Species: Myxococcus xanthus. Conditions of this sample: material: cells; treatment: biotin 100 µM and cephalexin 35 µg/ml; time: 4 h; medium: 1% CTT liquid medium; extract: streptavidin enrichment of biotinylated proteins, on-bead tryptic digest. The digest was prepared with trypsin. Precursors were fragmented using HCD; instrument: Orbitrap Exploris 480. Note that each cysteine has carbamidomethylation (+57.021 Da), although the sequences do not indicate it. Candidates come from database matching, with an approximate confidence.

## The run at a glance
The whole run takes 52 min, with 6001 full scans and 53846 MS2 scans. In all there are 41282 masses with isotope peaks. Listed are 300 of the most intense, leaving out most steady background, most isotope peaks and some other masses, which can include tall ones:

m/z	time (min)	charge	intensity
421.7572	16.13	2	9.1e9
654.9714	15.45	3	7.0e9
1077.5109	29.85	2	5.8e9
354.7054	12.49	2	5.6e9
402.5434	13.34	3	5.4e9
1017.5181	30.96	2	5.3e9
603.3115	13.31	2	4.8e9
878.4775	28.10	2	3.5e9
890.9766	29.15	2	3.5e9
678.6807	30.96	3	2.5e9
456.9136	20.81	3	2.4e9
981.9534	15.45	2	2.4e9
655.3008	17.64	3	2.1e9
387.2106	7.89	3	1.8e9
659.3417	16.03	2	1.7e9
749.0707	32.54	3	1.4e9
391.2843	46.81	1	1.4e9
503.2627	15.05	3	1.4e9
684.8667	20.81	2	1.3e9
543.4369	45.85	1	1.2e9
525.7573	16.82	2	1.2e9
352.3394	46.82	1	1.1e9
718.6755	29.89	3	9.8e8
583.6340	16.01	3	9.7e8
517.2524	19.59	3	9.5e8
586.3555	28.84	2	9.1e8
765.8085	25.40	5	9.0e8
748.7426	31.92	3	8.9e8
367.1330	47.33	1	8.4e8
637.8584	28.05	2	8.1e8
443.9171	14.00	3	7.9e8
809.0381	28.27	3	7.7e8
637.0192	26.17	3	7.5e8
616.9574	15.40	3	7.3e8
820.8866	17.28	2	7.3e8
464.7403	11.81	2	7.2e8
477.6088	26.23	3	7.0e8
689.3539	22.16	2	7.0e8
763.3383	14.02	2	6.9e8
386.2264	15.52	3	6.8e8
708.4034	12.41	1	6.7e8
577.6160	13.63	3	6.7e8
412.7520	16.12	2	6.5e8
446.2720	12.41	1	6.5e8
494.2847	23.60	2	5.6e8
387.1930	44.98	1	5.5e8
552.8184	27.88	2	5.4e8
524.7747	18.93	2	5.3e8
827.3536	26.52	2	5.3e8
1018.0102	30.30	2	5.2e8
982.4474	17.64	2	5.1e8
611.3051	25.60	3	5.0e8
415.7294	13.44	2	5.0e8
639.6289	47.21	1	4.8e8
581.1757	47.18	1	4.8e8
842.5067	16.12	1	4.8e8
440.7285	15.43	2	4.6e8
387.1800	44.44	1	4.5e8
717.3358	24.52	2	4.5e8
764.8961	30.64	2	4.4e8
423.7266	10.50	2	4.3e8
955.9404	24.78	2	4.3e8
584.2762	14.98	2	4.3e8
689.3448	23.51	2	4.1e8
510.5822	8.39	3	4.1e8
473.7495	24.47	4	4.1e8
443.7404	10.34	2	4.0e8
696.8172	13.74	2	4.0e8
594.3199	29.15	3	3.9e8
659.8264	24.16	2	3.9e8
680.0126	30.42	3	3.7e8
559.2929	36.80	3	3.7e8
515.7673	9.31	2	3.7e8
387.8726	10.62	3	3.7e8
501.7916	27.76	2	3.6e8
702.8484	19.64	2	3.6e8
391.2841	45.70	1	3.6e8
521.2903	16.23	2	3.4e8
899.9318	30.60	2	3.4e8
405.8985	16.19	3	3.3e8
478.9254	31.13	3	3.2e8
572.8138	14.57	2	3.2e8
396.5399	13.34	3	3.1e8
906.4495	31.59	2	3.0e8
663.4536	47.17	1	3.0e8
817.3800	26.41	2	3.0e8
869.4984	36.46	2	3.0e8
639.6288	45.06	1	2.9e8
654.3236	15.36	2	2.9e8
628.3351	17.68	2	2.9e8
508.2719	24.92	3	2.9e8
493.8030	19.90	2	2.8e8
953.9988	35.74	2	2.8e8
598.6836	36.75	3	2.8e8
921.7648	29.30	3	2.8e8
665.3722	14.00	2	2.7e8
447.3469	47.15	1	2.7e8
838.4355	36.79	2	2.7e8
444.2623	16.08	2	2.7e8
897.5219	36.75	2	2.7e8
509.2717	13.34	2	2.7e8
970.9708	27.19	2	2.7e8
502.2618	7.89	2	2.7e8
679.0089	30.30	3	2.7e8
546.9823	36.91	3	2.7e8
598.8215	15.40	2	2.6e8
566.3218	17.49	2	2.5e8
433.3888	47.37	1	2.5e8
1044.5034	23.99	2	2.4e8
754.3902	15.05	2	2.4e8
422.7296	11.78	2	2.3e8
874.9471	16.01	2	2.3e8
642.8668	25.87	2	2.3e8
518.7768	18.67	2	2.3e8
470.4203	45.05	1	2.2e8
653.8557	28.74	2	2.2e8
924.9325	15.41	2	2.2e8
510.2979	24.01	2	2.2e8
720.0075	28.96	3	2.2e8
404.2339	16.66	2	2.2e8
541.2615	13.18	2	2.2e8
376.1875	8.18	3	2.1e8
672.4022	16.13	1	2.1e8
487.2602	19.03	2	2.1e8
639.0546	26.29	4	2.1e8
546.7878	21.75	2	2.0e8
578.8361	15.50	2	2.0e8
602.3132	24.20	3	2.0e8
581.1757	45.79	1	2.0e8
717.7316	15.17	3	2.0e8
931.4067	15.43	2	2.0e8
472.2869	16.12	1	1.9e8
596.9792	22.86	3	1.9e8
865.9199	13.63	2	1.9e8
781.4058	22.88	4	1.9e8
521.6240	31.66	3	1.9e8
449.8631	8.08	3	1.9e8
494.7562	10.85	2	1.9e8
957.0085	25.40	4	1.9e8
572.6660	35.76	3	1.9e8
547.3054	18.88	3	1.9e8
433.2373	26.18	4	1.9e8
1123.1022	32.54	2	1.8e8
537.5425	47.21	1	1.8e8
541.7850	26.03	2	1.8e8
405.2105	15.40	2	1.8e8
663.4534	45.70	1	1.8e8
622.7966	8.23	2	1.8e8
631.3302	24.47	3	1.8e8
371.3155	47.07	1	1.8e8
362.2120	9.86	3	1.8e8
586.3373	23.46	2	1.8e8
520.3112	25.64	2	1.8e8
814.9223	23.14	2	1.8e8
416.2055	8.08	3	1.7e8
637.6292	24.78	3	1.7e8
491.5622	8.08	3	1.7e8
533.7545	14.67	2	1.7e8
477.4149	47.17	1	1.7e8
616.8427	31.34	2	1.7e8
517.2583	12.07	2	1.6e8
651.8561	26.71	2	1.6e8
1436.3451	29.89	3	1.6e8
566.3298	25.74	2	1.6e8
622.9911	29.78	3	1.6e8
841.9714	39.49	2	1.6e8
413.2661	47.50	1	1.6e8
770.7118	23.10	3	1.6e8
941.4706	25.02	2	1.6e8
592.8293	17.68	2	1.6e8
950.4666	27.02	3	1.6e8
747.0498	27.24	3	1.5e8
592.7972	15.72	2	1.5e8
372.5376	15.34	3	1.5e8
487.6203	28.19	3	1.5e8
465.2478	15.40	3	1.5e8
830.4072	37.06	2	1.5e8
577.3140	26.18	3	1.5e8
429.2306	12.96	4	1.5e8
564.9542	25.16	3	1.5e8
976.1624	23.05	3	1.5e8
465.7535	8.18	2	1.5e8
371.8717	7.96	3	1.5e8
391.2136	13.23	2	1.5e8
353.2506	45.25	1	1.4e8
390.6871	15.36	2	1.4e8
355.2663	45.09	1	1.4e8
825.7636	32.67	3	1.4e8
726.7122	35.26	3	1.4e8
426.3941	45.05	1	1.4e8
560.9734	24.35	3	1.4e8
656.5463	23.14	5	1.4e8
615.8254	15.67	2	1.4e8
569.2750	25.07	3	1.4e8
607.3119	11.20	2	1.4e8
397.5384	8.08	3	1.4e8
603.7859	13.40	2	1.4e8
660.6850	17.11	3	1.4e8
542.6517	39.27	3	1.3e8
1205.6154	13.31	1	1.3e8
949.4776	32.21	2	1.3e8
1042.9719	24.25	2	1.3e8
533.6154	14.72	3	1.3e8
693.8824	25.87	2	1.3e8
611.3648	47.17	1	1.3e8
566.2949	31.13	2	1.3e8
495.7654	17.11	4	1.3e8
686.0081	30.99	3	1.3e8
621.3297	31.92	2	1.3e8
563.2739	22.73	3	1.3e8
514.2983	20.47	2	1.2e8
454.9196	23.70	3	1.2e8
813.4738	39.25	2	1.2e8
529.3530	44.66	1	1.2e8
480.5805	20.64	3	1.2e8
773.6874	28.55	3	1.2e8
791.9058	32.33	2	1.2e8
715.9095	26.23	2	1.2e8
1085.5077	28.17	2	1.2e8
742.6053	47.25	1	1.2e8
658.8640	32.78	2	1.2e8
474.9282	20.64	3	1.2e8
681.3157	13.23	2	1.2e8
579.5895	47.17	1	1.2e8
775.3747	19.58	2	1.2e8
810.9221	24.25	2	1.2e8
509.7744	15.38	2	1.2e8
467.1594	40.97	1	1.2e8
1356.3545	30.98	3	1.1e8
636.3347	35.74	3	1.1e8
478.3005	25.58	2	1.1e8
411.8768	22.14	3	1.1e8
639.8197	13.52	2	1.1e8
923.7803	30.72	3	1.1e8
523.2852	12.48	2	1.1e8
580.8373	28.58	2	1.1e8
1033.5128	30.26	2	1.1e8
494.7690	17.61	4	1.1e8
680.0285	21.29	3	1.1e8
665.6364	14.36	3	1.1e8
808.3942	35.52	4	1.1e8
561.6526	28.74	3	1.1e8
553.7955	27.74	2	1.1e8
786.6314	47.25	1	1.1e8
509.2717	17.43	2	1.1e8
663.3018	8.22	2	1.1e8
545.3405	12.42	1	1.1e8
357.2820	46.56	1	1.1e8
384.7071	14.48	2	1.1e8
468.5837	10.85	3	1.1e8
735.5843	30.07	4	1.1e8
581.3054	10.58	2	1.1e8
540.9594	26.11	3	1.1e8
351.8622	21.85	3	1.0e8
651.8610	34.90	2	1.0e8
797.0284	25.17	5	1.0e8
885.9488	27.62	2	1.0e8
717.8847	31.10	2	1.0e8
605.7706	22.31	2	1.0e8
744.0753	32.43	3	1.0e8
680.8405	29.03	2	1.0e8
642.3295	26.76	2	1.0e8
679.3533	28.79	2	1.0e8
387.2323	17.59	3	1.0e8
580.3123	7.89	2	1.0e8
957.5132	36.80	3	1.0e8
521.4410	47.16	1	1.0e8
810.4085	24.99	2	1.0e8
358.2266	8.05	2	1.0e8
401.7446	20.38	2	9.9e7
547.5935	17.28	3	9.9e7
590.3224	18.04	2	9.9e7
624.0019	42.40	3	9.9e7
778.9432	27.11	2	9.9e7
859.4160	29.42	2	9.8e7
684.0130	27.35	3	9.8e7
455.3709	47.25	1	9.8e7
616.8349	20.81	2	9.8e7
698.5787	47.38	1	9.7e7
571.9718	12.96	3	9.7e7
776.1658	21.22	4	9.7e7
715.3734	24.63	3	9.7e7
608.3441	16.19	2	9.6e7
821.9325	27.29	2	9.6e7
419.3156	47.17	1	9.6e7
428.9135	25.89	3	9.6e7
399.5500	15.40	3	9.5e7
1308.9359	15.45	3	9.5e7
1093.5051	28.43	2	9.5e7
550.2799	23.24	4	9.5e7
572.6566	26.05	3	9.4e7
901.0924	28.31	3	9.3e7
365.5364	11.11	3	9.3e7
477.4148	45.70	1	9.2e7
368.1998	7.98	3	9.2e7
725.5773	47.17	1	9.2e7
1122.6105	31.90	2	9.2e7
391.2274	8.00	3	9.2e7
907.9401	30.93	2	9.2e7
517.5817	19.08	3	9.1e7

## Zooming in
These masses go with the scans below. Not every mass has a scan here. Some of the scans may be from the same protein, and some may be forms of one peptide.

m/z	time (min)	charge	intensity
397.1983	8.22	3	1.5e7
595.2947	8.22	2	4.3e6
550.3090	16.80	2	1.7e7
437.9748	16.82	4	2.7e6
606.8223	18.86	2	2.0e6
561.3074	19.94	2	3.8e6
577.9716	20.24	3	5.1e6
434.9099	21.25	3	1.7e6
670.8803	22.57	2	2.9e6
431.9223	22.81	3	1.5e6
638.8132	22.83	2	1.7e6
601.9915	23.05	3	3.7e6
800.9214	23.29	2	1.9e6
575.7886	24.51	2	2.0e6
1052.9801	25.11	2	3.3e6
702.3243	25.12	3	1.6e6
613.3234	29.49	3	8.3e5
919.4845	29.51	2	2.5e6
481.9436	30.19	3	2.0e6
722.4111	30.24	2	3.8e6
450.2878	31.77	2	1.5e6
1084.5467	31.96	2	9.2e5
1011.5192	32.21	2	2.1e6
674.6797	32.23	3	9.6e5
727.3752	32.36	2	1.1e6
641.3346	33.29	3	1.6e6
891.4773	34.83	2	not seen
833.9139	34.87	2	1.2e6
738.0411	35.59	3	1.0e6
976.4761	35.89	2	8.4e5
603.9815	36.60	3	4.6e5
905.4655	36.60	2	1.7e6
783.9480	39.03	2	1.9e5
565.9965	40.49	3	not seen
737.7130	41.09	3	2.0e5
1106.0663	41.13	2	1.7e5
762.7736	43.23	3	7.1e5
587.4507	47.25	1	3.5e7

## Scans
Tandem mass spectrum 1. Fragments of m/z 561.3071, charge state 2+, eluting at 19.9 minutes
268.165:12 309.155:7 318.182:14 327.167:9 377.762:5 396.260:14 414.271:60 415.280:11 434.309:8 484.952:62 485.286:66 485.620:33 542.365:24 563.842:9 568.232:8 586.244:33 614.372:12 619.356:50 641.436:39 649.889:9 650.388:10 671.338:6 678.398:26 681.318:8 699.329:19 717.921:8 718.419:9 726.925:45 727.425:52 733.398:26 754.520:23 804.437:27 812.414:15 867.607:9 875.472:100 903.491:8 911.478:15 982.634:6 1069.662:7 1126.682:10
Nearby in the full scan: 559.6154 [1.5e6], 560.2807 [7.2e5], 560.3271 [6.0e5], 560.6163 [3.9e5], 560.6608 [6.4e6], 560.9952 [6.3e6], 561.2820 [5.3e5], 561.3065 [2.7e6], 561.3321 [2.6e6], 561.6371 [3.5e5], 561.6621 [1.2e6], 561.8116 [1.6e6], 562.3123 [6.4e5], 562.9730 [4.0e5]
Assignment: FVAANPAYLR
ID confidence: confident
Peak identities:
y5 619.356
y6 +N 733.398
y7 +A 804.437
y8 +A 875.472
b3 +FVA 318.182

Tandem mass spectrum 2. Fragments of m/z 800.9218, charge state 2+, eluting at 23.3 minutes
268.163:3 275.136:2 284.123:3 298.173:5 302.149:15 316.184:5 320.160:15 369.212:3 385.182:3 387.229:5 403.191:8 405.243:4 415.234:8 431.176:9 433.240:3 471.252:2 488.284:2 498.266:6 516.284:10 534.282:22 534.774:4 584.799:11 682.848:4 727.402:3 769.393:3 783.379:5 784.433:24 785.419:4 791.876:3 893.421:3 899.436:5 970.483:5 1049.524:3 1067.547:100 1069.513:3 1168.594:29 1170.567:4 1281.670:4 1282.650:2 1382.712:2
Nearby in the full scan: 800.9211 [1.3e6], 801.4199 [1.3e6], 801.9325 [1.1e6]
Assignment: FATITPADGPVQIDR
ID confidence: confident
Peak identities:
y6 727.402
y7 +G 784.433
y8 +D 899.436
y9 +A 970.483
y10 +P 1067.547
y11 +T 1168.594
y11(2+) 584.799
y12 +I 1281.670
y13 +T 1382.712
b3 +FAT 320.160
b4 +I 433.240
b5 +T 534.282
y10-18 1049.524
y13-18(2+) 682.848
b3-18 302.149
b4-18 415.234
b5-18 516.284
a4 405.243
PAD internal 284.123
TIT-18 internal 298.173
TIT internal 316.184

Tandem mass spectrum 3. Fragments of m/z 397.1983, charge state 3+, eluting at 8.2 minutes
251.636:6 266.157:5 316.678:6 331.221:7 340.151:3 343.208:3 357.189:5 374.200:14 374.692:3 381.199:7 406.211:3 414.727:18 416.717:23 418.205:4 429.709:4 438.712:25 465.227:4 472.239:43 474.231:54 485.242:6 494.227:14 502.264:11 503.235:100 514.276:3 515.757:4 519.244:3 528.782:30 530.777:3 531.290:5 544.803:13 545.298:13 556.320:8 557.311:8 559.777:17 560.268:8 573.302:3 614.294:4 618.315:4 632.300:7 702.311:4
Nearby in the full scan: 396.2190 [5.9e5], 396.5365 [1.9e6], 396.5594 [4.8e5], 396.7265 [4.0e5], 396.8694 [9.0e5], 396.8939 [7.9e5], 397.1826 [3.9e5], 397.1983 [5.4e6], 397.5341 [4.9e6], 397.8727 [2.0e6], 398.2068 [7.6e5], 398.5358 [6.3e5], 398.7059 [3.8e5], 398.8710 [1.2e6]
Assignment: ALEESEAERR
ID confidence: confident
Peak identities:
y2 +RR 331.221
y4(2+) +AE 266.157
y7(2+) +ESE 438.712
y8(2+) +E 503.235
y9(2+) +L 559.777
y4-17 514.276
y7-18(2+) 429.709
y8-18(2+) 494.227
AER internal 357.189

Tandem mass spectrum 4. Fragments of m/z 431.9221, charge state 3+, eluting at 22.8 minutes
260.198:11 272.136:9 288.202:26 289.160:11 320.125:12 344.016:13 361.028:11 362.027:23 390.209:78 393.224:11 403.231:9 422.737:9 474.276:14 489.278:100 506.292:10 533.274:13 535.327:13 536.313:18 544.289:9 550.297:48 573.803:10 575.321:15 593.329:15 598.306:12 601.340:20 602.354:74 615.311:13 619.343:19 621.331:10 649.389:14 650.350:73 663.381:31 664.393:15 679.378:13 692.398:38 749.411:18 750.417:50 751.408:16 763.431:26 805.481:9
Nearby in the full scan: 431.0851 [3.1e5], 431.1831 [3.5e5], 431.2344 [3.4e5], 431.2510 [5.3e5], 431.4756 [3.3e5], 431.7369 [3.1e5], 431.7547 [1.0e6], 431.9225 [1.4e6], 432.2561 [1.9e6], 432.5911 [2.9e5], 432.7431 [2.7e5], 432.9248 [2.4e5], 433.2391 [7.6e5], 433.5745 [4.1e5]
Assignment: KYTLSVLVTNR
ID confidence: confident
Peak identities:
y2 +NR 289.160
y3 +T 390.209
y4 +V 489.278
b4 506.292
b5 +S 593.329
b6 +V 692.398
b7 +L 805.481
y2-17 272.136
b5-18 575.321

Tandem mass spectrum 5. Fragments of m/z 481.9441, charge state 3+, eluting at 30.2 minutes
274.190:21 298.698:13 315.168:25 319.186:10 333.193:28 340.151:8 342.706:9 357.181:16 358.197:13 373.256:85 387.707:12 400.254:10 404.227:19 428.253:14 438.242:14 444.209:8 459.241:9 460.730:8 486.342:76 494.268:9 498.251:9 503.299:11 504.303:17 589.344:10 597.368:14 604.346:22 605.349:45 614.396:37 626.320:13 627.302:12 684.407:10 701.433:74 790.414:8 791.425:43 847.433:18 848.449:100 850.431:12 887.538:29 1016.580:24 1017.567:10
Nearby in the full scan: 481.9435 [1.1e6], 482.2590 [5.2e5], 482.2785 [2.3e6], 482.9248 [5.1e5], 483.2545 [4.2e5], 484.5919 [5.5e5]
Assignment: SINLESVSQIVVR
ID confidence: confident
Peak identities:
y2 +VR 274.190
y3 +V 373.256
y4 +I 486.342
y5 +Q 614.396
y6 +S 701.433
y8 +SV 887.538
y9 +E 1016.580
b3 +SIN 315.168
b4 +L 428.253
y5-17 597.368
y6-17 684.407
y6-17(2+) 342.706
b6-18 626.320
b6-17 627.302
NLE internal 357.181
NLES internal 444.209

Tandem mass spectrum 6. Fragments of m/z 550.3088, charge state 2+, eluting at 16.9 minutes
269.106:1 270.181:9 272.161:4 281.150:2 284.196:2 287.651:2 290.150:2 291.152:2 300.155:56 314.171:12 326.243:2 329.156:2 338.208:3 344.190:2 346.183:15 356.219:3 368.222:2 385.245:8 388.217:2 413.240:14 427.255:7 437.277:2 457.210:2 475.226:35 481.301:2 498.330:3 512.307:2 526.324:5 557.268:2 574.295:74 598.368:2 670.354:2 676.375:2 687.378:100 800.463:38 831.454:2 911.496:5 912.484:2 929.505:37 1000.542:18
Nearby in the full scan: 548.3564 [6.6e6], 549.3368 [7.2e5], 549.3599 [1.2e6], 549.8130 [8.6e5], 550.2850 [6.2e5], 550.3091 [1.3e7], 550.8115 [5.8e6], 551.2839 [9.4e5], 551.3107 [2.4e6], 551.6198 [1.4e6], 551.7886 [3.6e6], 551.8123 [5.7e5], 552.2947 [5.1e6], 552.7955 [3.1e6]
Assignment: VAEILVENGR
ID confidence: fairly confident
Peak identities:
y3 +NGR 346.183
y4 +E 475.226
y5 +V 574.295
y5(2+) 287.651
y6 +L 687.378
y6(2+) 344.190
y7 +I 800.463
y8 +E 929.505
y9 +A 1000.542
b3 +VAE 300.155
b4 +I 413.240
b5 +L 526.324
y3-17 329.156
y5-17 557.268
y6-17 670.354
y8-18 911.496
y8-17 912.484
a3 272.161
a4 385.245
a5 498.330
AEI internal 314.171
ILV internal 326.243
EIL-18 internal 338.208
EIL internal 356.219
AEIL internal 427.255

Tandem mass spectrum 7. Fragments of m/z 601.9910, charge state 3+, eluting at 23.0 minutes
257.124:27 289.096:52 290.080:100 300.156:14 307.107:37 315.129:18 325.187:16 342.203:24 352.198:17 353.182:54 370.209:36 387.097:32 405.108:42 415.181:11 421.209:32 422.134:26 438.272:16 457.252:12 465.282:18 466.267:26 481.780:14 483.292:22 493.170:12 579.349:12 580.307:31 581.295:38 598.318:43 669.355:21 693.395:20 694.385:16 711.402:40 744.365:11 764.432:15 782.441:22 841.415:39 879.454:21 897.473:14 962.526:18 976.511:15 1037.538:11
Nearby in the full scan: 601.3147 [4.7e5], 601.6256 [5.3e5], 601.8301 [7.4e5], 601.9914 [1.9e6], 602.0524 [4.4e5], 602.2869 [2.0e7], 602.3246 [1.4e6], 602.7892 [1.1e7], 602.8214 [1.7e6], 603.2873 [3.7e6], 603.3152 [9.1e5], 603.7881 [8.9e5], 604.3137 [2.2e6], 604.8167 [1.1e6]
Assignment: STPVPATLPVPSEAPANR
ID confidence: tentative
Peak identities:
y4 457.252
y7 +SEA 744.365
y8 +P 841.415
y8(2+) 421.209
y10 +PV 1037.538

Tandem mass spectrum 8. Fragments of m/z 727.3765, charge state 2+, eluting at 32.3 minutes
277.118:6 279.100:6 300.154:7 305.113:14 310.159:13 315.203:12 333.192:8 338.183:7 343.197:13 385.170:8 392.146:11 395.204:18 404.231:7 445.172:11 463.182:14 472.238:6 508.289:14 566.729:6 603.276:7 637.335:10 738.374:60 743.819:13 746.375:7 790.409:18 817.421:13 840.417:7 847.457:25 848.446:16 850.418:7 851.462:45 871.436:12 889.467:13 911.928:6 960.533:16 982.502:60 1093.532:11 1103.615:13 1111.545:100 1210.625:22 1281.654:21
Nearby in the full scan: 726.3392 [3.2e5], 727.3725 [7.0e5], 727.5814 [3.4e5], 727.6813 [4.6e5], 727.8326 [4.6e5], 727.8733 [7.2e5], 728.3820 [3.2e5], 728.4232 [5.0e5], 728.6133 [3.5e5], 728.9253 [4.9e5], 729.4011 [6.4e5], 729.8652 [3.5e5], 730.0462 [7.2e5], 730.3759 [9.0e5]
Assignment: ATAVEMLTELGYR
ID confidence: fairly confident
Peak identities:
y2 +YR 338.183
y3 +G 395.204
y4 +L 508.289
y5 +E 637.335
y6 +T 738.374
y7 +L 851.462
y8 +M 982.502
y9 +E 1111.545
y10 +V 1210.625
y11 +A 1281.654
b4 343.197
b5 +E 472.238
b6 +M 603.276
b8 +LT 817.421
y9-18 1093.532
a4 315.203
AVE internal 300.154

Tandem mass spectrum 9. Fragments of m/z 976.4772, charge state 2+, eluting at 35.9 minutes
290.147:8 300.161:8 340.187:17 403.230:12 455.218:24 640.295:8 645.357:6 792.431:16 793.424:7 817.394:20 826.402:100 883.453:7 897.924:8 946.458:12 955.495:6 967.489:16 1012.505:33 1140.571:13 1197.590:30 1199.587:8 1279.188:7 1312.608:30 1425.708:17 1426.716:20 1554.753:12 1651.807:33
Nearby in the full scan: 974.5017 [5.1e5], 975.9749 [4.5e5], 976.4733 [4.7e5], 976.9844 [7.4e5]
Assignment: DALPELDGQGYFELLDR as its M+1 isotope
ID confidence: confident
Peak identities:
y2 +DR 290.147
y3 +L 403.230
y5 +EL 645.357
y6 +F 792.431
y7 +Y 955.495
y8 +G 1012.505
y9 +Q 1140.571
y10 +G 1197.590
y11 +D 1312.608
y12 +L 1425.708
y13 +E 1554.753
y14 +P 1651.807
y14(2+) 826.402
b3 +DAL 300.161
y14-18(2+) 817.394
LPE internal 340.187
PELD internal 455.218
PELDGQ internal 640.295
y12 13C 1426.716

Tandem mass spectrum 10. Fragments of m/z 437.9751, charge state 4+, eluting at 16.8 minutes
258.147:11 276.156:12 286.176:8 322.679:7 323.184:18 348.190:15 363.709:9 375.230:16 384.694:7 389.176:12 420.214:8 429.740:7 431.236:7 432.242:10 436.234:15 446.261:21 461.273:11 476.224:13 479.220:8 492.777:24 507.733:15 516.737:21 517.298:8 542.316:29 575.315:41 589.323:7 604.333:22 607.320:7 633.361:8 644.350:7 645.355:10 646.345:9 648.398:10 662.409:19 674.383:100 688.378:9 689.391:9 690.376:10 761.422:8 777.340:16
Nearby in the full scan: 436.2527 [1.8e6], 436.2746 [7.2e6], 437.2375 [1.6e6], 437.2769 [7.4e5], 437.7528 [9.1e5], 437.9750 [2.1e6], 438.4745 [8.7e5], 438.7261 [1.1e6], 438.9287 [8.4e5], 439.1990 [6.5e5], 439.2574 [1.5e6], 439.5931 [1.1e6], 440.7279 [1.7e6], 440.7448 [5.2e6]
Assignment: MLSHHGNPTGISAAVEK
ID confidence: fairly confident
Peak identities:
y2 +EK 276.156
y3 +V 375.230
y4 +A 446.261
y5 +A 517.298
y6 +S 604.333
b7 777.340
b7(2+) 389.176
b10(2+) +PTG 516.737
y2-18 258.147
y9-17(2+) 429.740
b9-18(2+) 479.220
b10-18(2+) 507.733

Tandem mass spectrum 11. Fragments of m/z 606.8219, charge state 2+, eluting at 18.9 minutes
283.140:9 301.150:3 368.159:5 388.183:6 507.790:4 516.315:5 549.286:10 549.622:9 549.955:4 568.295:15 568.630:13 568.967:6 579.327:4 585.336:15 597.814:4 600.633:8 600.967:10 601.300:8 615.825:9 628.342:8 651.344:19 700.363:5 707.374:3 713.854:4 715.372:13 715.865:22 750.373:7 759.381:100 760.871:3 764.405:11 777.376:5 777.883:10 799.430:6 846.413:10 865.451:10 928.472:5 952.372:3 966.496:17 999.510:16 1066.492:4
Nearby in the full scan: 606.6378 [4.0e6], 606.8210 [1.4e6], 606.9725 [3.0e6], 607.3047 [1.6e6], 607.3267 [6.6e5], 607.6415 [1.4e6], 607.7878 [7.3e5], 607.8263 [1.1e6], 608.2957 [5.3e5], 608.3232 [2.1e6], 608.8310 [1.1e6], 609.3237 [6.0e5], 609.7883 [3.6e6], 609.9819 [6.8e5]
Assignment: VFTTGQTFVGR
ID confidence: fairly confident
Peak identities:
y5 579.327
y6 +Q 707.374
y7 +G 764.405
y8 +T 865.451
y9 +T 966.496
precursor-18(2+) 597.814
Probably co-isolated: FGYMSPEQVR (2+, m/z 607.29): b3 368.159, y5 628.342, y6 715.372, y7 846.413, y9 1066.492

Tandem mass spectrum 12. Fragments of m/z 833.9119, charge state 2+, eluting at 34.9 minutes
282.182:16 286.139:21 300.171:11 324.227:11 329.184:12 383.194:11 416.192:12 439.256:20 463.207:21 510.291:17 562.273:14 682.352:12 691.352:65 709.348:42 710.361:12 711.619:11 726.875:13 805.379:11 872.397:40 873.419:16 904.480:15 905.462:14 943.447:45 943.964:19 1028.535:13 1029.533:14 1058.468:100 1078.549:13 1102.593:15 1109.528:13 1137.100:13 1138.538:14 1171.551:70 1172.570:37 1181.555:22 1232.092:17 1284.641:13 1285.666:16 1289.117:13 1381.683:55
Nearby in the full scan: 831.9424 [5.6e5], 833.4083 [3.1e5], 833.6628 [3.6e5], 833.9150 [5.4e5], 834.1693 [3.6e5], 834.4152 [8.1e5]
Assignment: DVAPLLDAYFVQCR
ID confidence: fairly confident
Peak identities:
y3 +QCR 463.207
y4 +V 562.273
y5 +F 709.348
y6 +Y 872.397
y7 +A 943.447
y8 +D 1058.468
y9 +L 1171.551
y10 +L 1284.641
y11 +P 1381.683
y11(2+) 691.352
y12(2+) +A 726.875
b3 +DVA 286.139
b4 +P 383.194
y11-18(2+) 682.352
APL internal 282.182
PLL internal 324.227
PLLD internal 439.256
PLLDA internal 510.291

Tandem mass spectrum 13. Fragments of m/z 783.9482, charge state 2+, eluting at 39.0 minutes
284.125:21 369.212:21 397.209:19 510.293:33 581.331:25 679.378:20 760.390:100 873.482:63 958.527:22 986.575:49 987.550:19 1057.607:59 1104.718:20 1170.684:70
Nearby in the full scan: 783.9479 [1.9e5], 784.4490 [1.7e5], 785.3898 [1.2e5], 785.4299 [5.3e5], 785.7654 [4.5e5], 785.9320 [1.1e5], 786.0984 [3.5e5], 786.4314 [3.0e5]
Assignment: APDILALIPYRVPE
ID confidence: fairly confident
Peak identities:
y7 873.482
y8 +L 986.575
y9 +A 1057.607
y10 +L 1170.684
b3 +APD 284.125
b4 +I 397.209
b5 +L 510.293
b6 +A 581.331
a4 369.212

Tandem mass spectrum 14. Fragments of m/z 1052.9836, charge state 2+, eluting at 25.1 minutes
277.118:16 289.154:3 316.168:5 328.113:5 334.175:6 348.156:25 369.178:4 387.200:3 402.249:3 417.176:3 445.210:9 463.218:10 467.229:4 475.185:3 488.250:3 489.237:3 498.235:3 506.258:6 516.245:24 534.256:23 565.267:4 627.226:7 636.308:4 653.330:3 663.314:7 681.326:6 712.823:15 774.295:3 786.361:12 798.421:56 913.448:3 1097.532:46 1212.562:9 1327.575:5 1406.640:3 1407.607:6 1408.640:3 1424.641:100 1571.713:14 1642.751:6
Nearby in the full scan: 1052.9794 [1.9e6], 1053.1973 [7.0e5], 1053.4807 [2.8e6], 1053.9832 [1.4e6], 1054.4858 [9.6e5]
Assignment: SVFEAFPDDPSDPNNANLR
ID confidence: confident
Peak identities:
y3 +NLR 402.249
y7 798.421
y8 +D 913.448
y10 +PS 1097.532
y11 +D 1212.562
y12 +D 1327.575
y13 +P 1424.641
y13(2+) 712.823
y14 +F 1571.713
y14(2+) 786.361
y15 +A 1642.751
b3 +SVF 334.175
b4 +E 463.218
b5 +A 534.256
b6 +F 681.326
y13-18 1406.640
y13-17 1407.607
b3-18 316.168
b4-18 445.210
b5-18 516.245
b6-18 663.314
a5 506.258
a6 653.330
FE internal 277.118
PDD internal 328.113
FEA internal 348.156
FPDD internal 475.185
PDDPSD internal 627.226

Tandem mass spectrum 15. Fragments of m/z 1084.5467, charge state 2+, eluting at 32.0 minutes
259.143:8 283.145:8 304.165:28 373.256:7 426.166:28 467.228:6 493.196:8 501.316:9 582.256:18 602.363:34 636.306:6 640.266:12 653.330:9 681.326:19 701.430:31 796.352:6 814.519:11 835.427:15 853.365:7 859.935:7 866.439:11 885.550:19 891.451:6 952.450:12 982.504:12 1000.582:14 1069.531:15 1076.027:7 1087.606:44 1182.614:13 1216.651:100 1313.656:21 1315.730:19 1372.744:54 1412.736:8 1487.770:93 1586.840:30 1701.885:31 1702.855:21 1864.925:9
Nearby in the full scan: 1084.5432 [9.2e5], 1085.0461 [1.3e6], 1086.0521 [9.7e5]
Assignment: GVFYDVDGVESDAIVTQVVR
ID confidence: confident
Peak identities:
y3 +VVR 373.256
y4 +Q 501.316
y5 +T 602.363
y6 +V 701.430
y7 +I 814.519
y8 +A 885.550
y9 +D 1000.582
y10 +S 1087.606
y11 +E 1216.651
y12 +V 1315.730
y13 +G 1372.744
y14 +D 1487.770
y15 +V 1586.840
y16 +D 1701.885
y17 +Y 1864.925
b3 +GVF 304.165
b4 +Y 467.228
b5 +D 582.256
b6 +V 681.326
b7 +D 796.352
b8 +G 853.365
b9 +V 952.450
a6 653.330
precursor-17(2+) 1076.027
FYD internal 426.166
YDVD internal 493.196
Probably co-isolated: IEGSPSNAVMLSFPDSVYVR (2+, m/z 1084.54): y7 835.427, y8 982.504, y9 1069.531, y10 1182.614, y11 1313.656

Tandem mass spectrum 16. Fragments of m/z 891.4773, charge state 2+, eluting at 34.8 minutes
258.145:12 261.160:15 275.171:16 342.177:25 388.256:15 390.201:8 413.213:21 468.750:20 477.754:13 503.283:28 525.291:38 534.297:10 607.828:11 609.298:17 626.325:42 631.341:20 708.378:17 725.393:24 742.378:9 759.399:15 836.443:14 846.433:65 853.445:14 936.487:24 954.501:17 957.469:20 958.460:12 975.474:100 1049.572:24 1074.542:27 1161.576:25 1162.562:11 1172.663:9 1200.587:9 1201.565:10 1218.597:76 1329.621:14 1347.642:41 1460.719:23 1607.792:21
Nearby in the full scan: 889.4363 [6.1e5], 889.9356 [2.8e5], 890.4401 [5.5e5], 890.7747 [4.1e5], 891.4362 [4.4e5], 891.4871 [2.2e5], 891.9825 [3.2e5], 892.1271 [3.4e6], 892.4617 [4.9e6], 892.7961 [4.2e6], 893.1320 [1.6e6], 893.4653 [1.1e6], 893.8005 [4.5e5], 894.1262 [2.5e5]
Assignment: no peptide assigned
Some peaks fit a peptide that may have been co-isolated: NVQANVVGATIFLEGSVESQQDLQK (3+, m/z 892.13): y2 275.171, b3 342.177, y3 388.256, b4 413.213, y4 503.283, b6 626.325, y5 631.341, b7 725.393, y6 759.399, y7 846.433, b10 954.501, y8 975.474, y9 1074.542, y10 1161.576, y11 1218.597, y12 1347.642, y13 1460.719, y14 1607.792

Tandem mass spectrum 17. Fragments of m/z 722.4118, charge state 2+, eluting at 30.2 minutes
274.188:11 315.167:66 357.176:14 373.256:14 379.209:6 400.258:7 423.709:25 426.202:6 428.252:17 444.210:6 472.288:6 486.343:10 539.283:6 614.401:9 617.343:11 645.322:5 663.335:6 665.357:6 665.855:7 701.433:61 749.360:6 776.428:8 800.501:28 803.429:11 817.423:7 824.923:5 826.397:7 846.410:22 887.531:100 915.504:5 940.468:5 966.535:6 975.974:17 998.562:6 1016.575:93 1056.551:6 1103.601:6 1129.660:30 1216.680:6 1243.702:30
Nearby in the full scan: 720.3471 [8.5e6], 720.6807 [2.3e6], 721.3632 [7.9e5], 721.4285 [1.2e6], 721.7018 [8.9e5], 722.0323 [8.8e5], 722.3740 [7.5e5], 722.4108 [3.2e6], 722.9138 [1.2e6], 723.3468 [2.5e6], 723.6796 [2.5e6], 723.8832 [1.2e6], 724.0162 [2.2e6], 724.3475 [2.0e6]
Same neutral mass as scan 5, in a different charge state and at about the same time. Shared peaks include that scan's b4, y2, y3, y4, y5, y6, y8 and y9.
Assignment: SINLESVSQIVVR
ID confidence: confident
Peak identities:
y2 +VR 274.188
y3 +V 373.256
y4 +I 486.343
y5 +Q 614.401
y6 +S 701.433
y7 +V 800.501
y8 +S 887.531
y9 +E 1016.575
y10 +L 1129.660
y11 +N 1243.702
b3 +SIN 315.167
b4 +L 428.252
y9-18 998.562
b5-18 539.283
b9-18 940.468
a4 400.258
NLE internal 357.176
NLES internal 444.210

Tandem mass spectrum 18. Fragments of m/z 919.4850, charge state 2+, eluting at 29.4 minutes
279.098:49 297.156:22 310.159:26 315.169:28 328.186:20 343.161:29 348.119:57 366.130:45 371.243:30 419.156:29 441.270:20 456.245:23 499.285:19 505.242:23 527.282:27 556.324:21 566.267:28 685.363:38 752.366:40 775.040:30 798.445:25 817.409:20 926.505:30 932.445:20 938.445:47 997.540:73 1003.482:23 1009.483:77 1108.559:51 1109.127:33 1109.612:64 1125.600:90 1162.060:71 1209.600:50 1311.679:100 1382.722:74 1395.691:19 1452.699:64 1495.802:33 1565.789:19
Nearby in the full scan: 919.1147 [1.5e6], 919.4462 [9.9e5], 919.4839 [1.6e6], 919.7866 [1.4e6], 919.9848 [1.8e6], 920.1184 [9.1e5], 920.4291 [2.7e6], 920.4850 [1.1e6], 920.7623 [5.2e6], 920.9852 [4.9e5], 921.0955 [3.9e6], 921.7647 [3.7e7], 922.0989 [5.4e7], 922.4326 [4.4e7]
Assignment: ADGVLAWQAQLEANPVR
ID confidence: confident
Peak identities:
y3 +PVR 371.243
y5 +AN 556.324
y6 +E 685.363
y7 +L 798.445
y8 +Q 926.505
y9 +A 997.540
y10 +Q 1125.600
y11 +W 1311.679
y12 +A 1382.722
y13 +L 1495.802
b4 343.161
b5 +L 456.245
b6 +A 527.282
a6 499.285
Probably co-isolated: VDILIVDDNSPDGTGQLADGLAAQDSR (3+, m/z 919.12): b3 328.186, b4 441.270, y9 932.445, y10 1003.482

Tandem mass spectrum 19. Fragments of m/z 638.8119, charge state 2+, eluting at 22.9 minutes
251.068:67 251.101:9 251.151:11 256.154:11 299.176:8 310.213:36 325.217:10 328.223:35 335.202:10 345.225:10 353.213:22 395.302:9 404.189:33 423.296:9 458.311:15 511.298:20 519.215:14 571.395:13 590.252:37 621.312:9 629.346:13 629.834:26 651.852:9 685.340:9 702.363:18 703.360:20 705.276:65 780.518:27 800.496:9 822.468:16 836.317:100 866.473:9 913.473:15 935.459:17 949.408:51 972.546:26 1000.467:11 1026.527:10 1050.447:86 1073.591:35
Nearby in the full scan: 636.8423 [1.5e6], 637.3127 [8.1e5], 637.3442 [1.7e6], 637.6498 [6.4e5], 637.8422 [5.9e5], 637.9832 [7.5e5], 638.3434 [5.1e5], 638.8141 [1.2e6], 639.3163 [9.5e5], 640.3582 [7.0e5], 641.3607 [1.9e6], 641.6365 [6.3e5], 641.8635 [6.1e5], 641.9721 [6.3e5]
Assignment: LLTLMDADGN[+0.9840]GR
ID confidence: fairly confident
Peak identities:
y4 404.189
y5 +D 519.215
y6 +A 590.252
y7 +D 705.276
y8 +M 836.317
y9 +L 949.408
y10 +T 1050.447
b3 +LLT 328.223
b3-18 310.213
b4-18 423.296

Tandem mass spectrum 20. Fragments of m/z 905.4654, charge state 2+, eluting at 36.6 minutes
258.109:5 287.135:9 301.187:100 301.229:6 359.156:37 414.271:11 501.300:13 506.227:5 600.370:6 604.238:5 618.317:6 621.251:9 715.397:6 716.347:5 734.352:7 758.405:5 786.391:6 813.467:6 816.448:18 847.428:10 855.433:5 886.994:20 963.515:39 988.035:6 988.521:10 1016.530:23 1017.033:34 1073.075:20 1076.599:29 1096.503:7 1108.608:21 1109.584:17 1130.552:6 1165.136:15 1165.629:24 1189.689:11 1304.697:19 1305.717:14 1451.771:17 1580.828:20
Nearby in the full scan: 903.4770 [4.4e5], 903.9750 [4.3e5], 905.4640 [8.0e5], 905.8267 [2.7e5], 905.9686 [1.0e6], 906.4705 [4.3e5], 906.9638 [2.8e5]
Assignment: TQEFDLLFTDVSLPGK
ID confidence: confident
Peak identities:
y3 +PGK 301.187
y4 +L 414.271
y5 +S 501.300
y6 +V 600.370
y7 +D 715.397
y8 +T 816.448
y9 +F 963.515
y10 +L 1076.599
y11 +L 1189.689
y12 +D 1304.697
y13 +F 1451.771
y14 +E 1580.828
b3 +TQE 359.156
b4 +F 506.227
b5 +D 621.251
b7 +LL 847.428
QE internal 258.109

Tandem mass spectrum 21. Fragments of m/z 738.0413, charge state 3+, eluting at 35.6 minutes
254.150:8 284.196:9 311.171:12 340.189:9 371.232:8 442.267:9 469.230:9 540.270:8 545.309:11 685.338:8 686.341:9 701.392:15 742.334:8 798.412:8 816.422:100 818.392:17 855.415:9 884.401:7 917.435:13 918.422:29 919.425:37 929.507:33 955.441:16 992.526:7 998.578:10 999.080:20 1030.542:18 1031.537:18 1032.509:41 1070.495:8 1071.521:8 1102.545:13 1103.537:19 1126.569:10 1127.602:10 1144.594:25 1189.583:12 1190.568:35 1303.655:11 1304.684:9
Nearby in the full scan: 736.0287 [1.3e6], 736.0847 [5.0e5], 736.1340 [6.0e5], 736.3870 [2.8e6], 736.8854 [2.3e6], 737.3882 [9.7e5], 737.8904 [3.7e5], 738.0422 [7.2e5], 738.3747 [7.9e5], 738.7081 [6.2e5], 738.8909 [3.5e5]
Assignment: NVSDPLEEALNTLN[+0.9840]GVEQLR
ID confidence: fairly confident
Peak identities:
y4 545.309
y6 +GV 701.392
y7 +N[+0.9840] 816.422
y8 +L 929.507
y9 +T 1030.542
y10 +N 1144.594
b8 884.401
b9 +A 955.441
y7-18 798.412
y10-18 1126.569
PLE internal 340.189
LNTL internal 442.267
PLEE internal 469.230
PLEEA internal 540.270
y9 13C 1031.537

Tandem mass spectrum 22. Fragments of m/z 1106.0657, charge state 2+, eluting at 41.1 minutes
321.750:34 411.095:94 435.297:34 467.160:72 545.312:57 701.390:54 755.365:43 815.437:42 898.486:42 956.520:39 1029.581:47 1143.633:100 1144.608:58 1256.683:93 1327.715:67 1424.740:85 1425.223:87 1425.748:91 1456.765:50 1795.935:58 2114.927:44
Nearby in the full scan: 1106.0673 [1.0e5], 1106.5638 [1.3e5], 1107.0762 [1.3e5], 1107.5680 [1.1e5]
Relative to scan 21, this peptide measures about 0.99 Da lighter. Shared peaks include that scan's y4 and y6. Shifted by that mass: scan 21's y7 to 815.437, y10 to 1143.633.
Assignment: NVSDPLEEALNTLNGVEQLR
ID confidence: fairly confident
Peak identities:
y4 545.312
y6 +GV 701.390
y7 +N 815.437
y9 +TL 1029.581
y10 +N 1143.633
y11 +L 1256.683
y12 +A 1327.715
y13 +E 1456.765
y16 +PLE 1795.935
y16(2+) 898.486
b7 755.365

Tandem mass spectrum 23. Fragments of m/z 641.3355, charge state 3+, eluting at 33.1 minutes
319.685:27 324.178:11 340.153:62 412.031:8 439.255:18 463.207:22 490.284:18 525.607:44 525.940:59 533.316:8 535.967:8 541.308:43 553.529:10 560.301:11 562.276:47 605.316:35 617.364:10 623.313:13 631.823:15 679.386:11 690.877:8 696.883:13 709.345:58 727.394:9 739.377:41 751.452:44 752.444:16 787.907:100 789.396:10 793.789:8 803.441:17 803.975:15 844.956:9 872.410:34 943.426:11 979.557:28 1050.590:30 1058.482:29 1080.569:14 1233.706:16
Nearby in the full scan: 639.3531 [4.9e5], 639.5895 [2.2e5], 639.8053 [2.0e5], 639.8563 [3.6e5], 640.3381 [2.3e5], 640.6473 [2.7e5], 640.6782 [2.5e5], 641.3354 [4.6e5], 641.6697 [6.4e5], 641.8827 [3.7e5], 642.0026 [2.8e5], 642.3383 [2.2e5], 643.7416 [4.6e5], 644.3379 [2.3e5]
Relative to scan 12, the neutral mass is about 255.18 Da heavier. Shared peaks include scan 12's y3, y4, y5, y6 and y8. Moved by the same mass: that scan's b3 to 541.308 (b5 here).
Assignment: VRDVAPLLDAYFVQCR
ID confidence: confident
Peak identities:
y3 +QCR 463.207
y4 +V 562.276
y5 +F 709.345
y6 +Y 872.410
y8 +DA 1058.482
b5 541.308
b6(2+) +P 319.685
b7 +L 751.452
b9 +LD 979.557
b9(2+) 490.284
b10 +A 1050.590
PLLD internal 439.255

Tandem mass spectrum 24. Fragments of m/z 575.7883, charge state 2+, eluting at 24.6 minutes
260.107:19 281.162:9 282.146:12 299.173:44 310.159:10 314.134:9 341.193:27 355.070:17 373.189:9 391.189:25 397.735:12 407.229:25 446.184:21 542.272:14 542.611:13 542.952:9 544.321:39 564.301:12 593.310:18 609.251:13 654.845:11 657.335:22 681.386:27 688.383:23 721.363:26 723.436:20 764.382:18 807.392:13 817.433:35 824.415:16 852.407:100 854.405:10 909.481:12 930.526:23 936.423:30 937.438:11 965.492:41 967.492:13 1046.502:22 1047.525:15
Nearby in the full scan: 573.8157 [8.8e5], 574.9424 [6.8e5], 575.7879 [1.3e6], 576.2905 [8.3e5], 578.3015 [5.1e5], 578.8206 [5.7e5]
Assignment: NAIMQWYPK
ID confidence: confident
Peak identities:
y3 +YPK 407.229
y4 +W 593.310
y5 +Q 721.363
y6 +M 852.407
y7 +I 965.492
b3 +NAI 299.173
b3-18 281.162
b3-17 282.146
IMQ internal 373.189
MQW internal 446.184
MQWY internal 609.251

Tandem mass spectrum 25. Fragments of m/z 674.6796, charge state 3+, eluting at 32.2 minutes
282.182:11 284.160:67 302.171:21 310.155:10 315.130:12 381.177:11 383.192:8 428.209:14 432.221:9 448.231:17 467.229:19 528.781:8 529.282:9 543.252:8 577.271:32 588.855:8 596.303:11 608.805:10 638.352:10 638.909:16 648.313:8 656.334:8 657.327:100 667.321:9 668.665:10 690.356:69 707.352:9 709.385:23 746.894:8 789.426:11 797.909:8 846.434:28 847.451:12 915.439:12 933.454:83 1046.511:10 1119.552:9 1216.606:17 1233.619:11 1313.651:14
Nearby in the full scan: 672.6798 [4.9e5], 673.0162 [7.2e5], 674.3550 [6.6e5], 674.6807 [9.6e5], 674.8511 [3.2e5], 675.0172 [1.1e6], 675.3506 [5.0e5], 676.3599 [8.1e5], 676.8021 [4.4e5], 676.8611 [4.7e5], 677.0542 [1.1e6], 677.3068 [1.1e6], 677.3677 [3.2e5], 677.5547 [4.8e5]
Assignment: AAGDLPIAPPDASGVLEWSR
ID confidence: confident
Peak identities:
y3 +WSR 448.231
y4 +E 577.271
y5 +L 690.356
y6 +V 789.426
y7 +G 846.434
y10 +DAS 1119.552
y11 +P 1216.606
y11(2+) 608.805
y12 +P 1313.651
y12(2+) 657.327
y15(2+) +PIA 797.909
b4 315.130
b5 +L 428.209
b7 +PI 638.352
b8 +A 709.385
b14 1233.619
y12-18(2+) 648.313
precursor-18(3+) 668.665
PIA internal 282.182
APPD internal 381.177
GDLP internal 383.192

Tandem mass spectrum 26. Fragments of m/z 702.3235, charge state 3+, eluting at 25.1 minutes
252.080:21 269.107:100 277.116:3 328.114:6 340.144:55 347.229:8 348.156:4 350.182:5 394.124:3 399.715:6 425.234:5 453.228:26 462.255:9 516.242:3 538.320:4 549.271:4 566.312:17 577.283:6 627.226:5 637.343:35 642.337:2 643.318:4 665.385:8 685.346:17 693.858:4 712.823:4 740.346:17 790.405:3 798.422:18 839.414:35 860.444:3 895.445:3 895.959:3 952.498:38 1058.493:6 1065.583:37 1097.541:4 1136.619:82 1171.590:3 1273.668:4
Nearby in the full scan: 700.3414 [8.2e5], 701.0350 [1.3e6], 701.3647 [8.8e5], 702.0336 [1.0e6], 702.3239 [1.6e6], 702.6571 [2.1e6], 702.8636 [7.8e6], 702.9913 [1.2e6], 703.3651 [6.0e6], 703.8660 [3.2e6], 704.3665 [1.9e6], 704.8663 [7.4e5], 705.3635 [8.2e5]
Same neutral mass as scan 14, in a different charge state and at about the same time. Recurring here: scan 14's y7, y10 and y13(2+).
Assignment: SVFEAFPDDPSDPNNANLR
ID confidence: tentative
Peak identities:
y7 798.422
y7(2+) 399.715
y10 +PSD 1097.541
y10(2+) 549.271
y13(2+) +PDD 712.823
y8-18 895.445
b5-18 516.242
Probably co-isolated: MHALIVYDDLSK (2+, m/z 702.86): b2 269.107, b3 340.144, y3 347.229, b4 453.228, y4 462.255, b5 566.312, y5 577.283, b6 665.385, y6 740.346, y7 839.414, y8 952.498, b9 1058.493, y9 1065.583, y10 1136.619, b10 1171.590

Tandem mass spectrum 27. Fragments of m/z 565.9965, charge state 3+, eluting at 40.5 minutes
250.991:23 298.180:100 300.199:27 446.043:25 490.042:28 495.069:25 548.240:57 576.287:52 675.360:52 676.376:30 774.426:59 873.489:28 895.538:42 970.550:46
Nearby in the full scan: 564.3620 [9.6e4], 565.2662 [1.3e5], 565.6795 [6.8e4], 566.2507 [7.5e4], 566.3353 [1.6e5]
Assignment: VTVAELLPVVVTWNR
ID confidence: fairly confident
Peak identities:
y4 576.287
y5 +V 675.360
y6 +V 774.426
y7 +V 873.489
y8 +P 970.550

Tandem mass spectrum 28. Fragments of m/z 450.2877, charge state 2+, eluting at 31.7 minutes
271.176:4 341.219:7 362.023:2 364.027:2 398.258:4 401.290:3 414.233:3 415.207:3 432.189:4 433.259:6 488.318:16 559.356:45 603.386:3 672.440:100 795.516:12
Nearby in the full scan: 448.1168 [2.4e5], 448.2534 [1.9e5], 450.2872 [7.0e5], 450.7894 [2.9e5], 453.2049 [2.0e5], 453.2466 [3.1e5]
Assignment: NILASILR
ID confidence: confident
Peak identities:
y3 +ILR 401.290
y4 +S 488.318
y5 +A 559.356
y6 +L 672.440
b3 +NIL 341.219
y2-17 271.176

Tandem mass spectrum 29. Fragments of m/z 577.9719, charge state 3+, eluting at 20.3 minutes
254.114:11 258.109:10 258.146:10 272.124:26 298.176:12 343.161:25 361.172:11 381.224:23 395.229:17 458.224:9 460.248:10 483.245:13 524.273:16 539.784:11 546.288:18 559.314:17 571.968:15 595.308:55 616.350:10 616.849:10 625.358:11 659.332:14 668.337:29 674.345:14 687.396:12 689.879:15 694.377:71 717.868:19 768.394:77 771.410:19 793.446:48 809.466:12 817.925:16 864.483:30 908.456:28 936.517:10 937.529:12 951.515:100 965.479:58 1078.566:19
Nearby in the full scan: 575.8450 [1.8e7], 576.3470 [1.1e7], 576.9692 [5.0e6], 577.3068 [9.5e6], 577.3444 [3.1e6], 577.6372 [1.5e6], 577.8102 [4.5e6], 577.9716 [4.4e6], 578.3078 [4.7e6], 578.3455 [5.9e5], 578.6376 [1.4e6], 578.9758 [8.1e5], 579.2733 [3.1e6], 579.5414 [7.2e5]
Assignment: none found
Some peaks fit a peptide that may have been co-isolated: TTSAVVAEFTK (2+, m/z 577.31): b4 361.172, y3 395.229, y4 524.273, y5 595.308, y6 694.377, y7 793.446, y8 864.483, y9 951.515

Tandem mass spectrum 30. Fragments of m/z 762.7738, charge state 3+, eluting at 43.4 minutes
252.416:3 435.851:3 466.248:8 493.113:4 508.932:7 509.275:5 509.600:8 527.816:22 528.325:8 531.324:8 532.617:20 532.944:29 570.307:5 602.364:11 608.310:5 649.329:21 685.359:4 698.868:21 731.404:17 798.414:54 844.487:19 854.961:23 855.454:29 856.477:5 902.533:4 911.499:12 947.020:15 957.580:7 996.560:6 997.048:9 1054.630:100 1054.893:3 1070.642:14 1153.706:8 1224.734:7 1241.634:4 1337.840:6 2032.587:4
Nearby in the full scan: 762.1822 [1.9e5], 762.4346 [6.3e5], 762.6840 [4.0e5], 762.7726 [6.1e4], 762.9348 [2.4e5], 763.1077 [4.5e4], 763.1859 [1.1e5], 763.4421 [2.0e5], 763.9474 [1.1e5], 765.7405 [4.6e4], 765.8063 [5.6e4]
Assignment: no reliable match

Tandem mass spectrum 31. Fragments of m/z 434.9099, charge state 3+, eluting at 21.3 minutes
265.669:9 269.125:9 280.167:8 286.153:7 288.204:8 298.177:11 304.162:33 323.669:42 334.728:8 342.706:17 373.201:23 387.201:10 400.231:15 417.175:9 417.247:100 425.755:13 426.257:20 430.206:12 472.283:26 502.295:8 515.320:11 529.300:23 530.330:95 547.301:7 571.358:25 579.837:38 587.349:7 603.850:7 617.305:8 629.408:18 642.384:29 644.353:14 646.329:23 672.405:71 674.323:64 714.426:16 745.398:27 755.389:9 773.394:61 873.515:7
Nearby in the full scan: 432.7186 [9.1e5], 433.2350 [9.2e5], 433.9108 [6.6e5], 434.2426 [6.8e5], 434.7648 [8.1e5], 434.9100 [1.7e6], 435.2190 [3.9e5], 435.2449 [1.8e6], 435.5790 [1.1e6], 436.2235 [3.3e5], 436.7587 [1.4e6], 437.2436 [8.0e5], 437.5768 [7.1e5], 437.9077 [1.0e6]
Assignment: GSERPFVIIER
ID confidence: confident
Peak identities:
y2 +ER 304.162
y3 +I 417.247
y4 +I 530.330
y4(2+) 265.669
y7 +PFV 873.515
y8(2+) +R 515.320
y9(2+) +E 579.837
b4 430.206
b6 +PF 674.323
b7 +V 773.394
b7(2+) 387.201
y2-18 286.153
b7-18 755.389
a6 646.329
a7 745.398

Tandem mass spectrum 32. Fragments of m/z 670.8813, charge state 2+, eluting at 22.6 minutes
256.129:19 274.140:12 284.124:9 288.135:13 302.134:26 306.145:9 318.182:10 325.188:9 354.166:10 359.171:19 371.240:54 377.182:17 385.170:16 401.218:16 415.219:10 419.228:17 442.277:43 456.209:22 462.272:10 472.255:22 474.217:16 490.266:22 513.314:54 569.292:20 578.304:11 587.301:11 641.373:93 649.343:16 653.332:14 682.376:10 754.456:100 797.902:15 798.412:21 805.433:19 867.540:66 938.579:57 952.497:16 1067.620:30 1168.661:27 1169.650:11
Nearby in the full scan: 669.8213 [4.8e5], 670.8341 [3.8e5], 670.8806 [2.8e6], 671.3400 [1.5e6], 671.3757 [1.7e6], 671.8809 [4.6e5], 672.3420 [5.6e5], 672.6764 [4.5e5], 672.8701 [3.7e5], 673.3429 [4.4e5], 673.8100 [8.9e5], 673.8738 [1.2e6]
Assignment: TATEALLQAAPVR
ID confidence: confident
Peak identities:
y3 +PVR 371.240
y4 +A 442.277
y5 +A 513.314
y6 +Q 641.373
y7 +L 754.456
y8 +L 867.540
y9 +A 938.579
y10 +E 1067.620
y11 +T 1168.661
b3 +TAT 274.140
b5 +EA 474.217
b6 +L 587.301
b3-18 256.129
b4-18 385.170
b5-18 456.209
b6-18 569.292
b7-18 682.376
ATE-18 internal 284.124
ATE internal 302.134
TEAL internal 415.219

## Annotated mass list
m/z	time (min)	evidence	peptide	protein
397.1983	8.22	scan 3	ALEESEAERR	histidine kinase (Q1D5L4)
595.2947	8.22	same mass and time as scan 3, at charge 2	ALEESEAERR	histidine kinase (Q1D5L4)
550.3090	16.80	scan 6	VAEILVENGR	accB
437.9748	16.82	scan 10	MLSHHGNPTGISAAVEK	RND transporter, hydrophobe/amphiphile efflux-1 (HAE1) family (Q1D847)
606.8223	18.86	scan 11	VFTTGQTFVGR	histidine kinase (Q1D5L4)
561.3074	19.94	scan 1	FVAANPAYLR	histidine kinase (Q1D5L4)
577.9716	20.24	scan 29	unlabelled	-
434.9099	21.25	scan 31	GSERPFVIIER	GNAT family N-acetyltransferase (A0A7Y4ID49)
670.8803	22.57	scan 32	TATEALLQAAPVR	RND transporter, hydrophobe/amphiphile efflux-1 (HAE1) family (Q1D847)
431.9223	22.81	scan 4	KYTLSVLVTNR	Kinesin-related protein (Q84F96)
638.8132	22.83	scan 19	LLTLMDADGN[+0.9840]GR	Kinesin-related protein (Q84F96)
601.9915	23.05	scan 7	STPVPATLPVPSEAPANR (uncertain)	glp, if the peptide is right
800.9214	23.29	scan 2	FATITPADGPVQIDR	RND transporter, hydrophobe/amphiphile efflux-1 (HAE1) family (Q1D847)
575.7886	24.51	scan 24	NAIMQWYPK	glp
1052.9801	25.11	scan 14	SVFEAFPDDPSDPNNANLR	histidine kinase (Q1D5L4)
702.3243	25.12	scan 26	SVFEAFPDDPSDPNNANLR (uncertain)	histidine kinase (Q1D5L4), if the peptide is right
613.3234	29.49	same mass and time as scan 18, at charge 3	ADGVLAWQAQLEANPVR	Kinesin-related protein (Q84F96)
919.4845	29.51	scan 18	ADGVLAWQAQLEANPVR	Kinesin-related protein (Q84F96)
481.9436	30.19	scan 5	SINLESVSQIVVR	RND transporter, hydrophobe/amphiphile efflux-1 (HAE1) family (Q1D847)
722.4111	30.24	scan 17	SINLESVSQIVVR	RND transporter, hydrophobe/amphiphile efflux-1 (HAE1) family (Q1D847)
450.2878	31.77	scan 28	NILASILR	RND transporter, hydrophobe/amphiphile efflux-1 (HAE1) family (Q1D847)
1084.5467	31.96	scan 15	GVFYDVDGVESDAIVTQVVR	Kinesin-related protein (Q84F96)
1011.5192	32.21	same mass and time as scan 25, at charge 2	AAGDLPIAPPDASGVLEWSR	Kinesin-related protein (Q84F96)
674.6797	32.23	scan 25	AAGDLPIAPPDASGVLEWSR	Kinesin-related protein (Q84F96)
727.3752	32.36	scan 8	ATAVEMLTELGYR	histidine kinase (Q1D5L4)
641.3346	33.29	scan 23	VRDVAPLLDAYFVQCR	Kinesin-related protein (Q84F96)
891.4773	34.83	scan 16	unlabelled	-
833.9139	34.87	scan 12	DVAPLLDAYFVQCR	Kinesin-related protein (Q84F96)
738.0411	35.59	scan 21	NVSDPLEEALNTLN[+0.9840]GVEQLR	RND transporter, hydrophobe/amphiphile efflux-1 (HAE1) family (Q1D847)
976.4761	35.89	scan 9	DALPELDGQGYFELLDR as its M+1 isotope	histidine kinase (Q1D5L4)
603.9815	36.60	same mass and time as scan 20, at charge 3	TQEFDLLFTDVSLPGK	histidine kinase (Q1D5L4)
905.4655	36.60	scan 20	TQEFDLLFTDVSLPGK	histidine kinase (Q1D5L4)
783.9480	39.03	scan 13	APDILALIPYRVPE	histidine kinase (Q1D5L4)
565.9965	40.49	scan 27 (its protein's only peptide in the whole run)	VTVAELLPVVVTWNR	Spermidine synthase (A0AAE6G306) (rests on one peptide)
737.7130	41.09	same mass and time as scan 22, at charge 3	NVSDPLEEALNTLNGVEQLR	RND transporter, hydrophobe/amphiphile efflux-1 (HAE1) family (Q1D847)
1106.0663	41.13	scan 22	NVSDPLEEALNTLNGVEQLR	RND transporter, hydrophobe/amphiphile efflux-1 (HAE1) family (Q1D847)
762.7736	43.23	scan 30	unlabelled	-
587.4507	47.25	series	likely a PEG-type polymer or detergent, in a series with steps of C2H4O	-

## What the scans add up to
- Scans 1, 3, 8, 9, 11, 13, 14 and 20: 8 peptides of histidine kinase (MXAN_3879, Q1D5L4). These scans cover residues 28-37, 50-68, 82-95, 228-255, 325-334, 610-622 and 787-802 of its 862 residues. Scan 26 may belong here too.
- Scans 2, 5, 10, 17, 21, 22, 28 and 32: 6 peptides of RND transporter, hydrophobe/amphiphile efflux-1 (HAE1) family (MXAN_2967, Q1D847). These scans cover residues 60-92, 485-501, 512-519, 778-792 and 933-945 of its 1046 residues.
- Scans 4, 12, 15, 18, 19, 23 and 25: 7 peptides of Kinesin-related protein (Q84F96). These scans cover residues 50-61, 216-231, 263-282, 322-338, 418-428 and 476-495 of its 753 residues.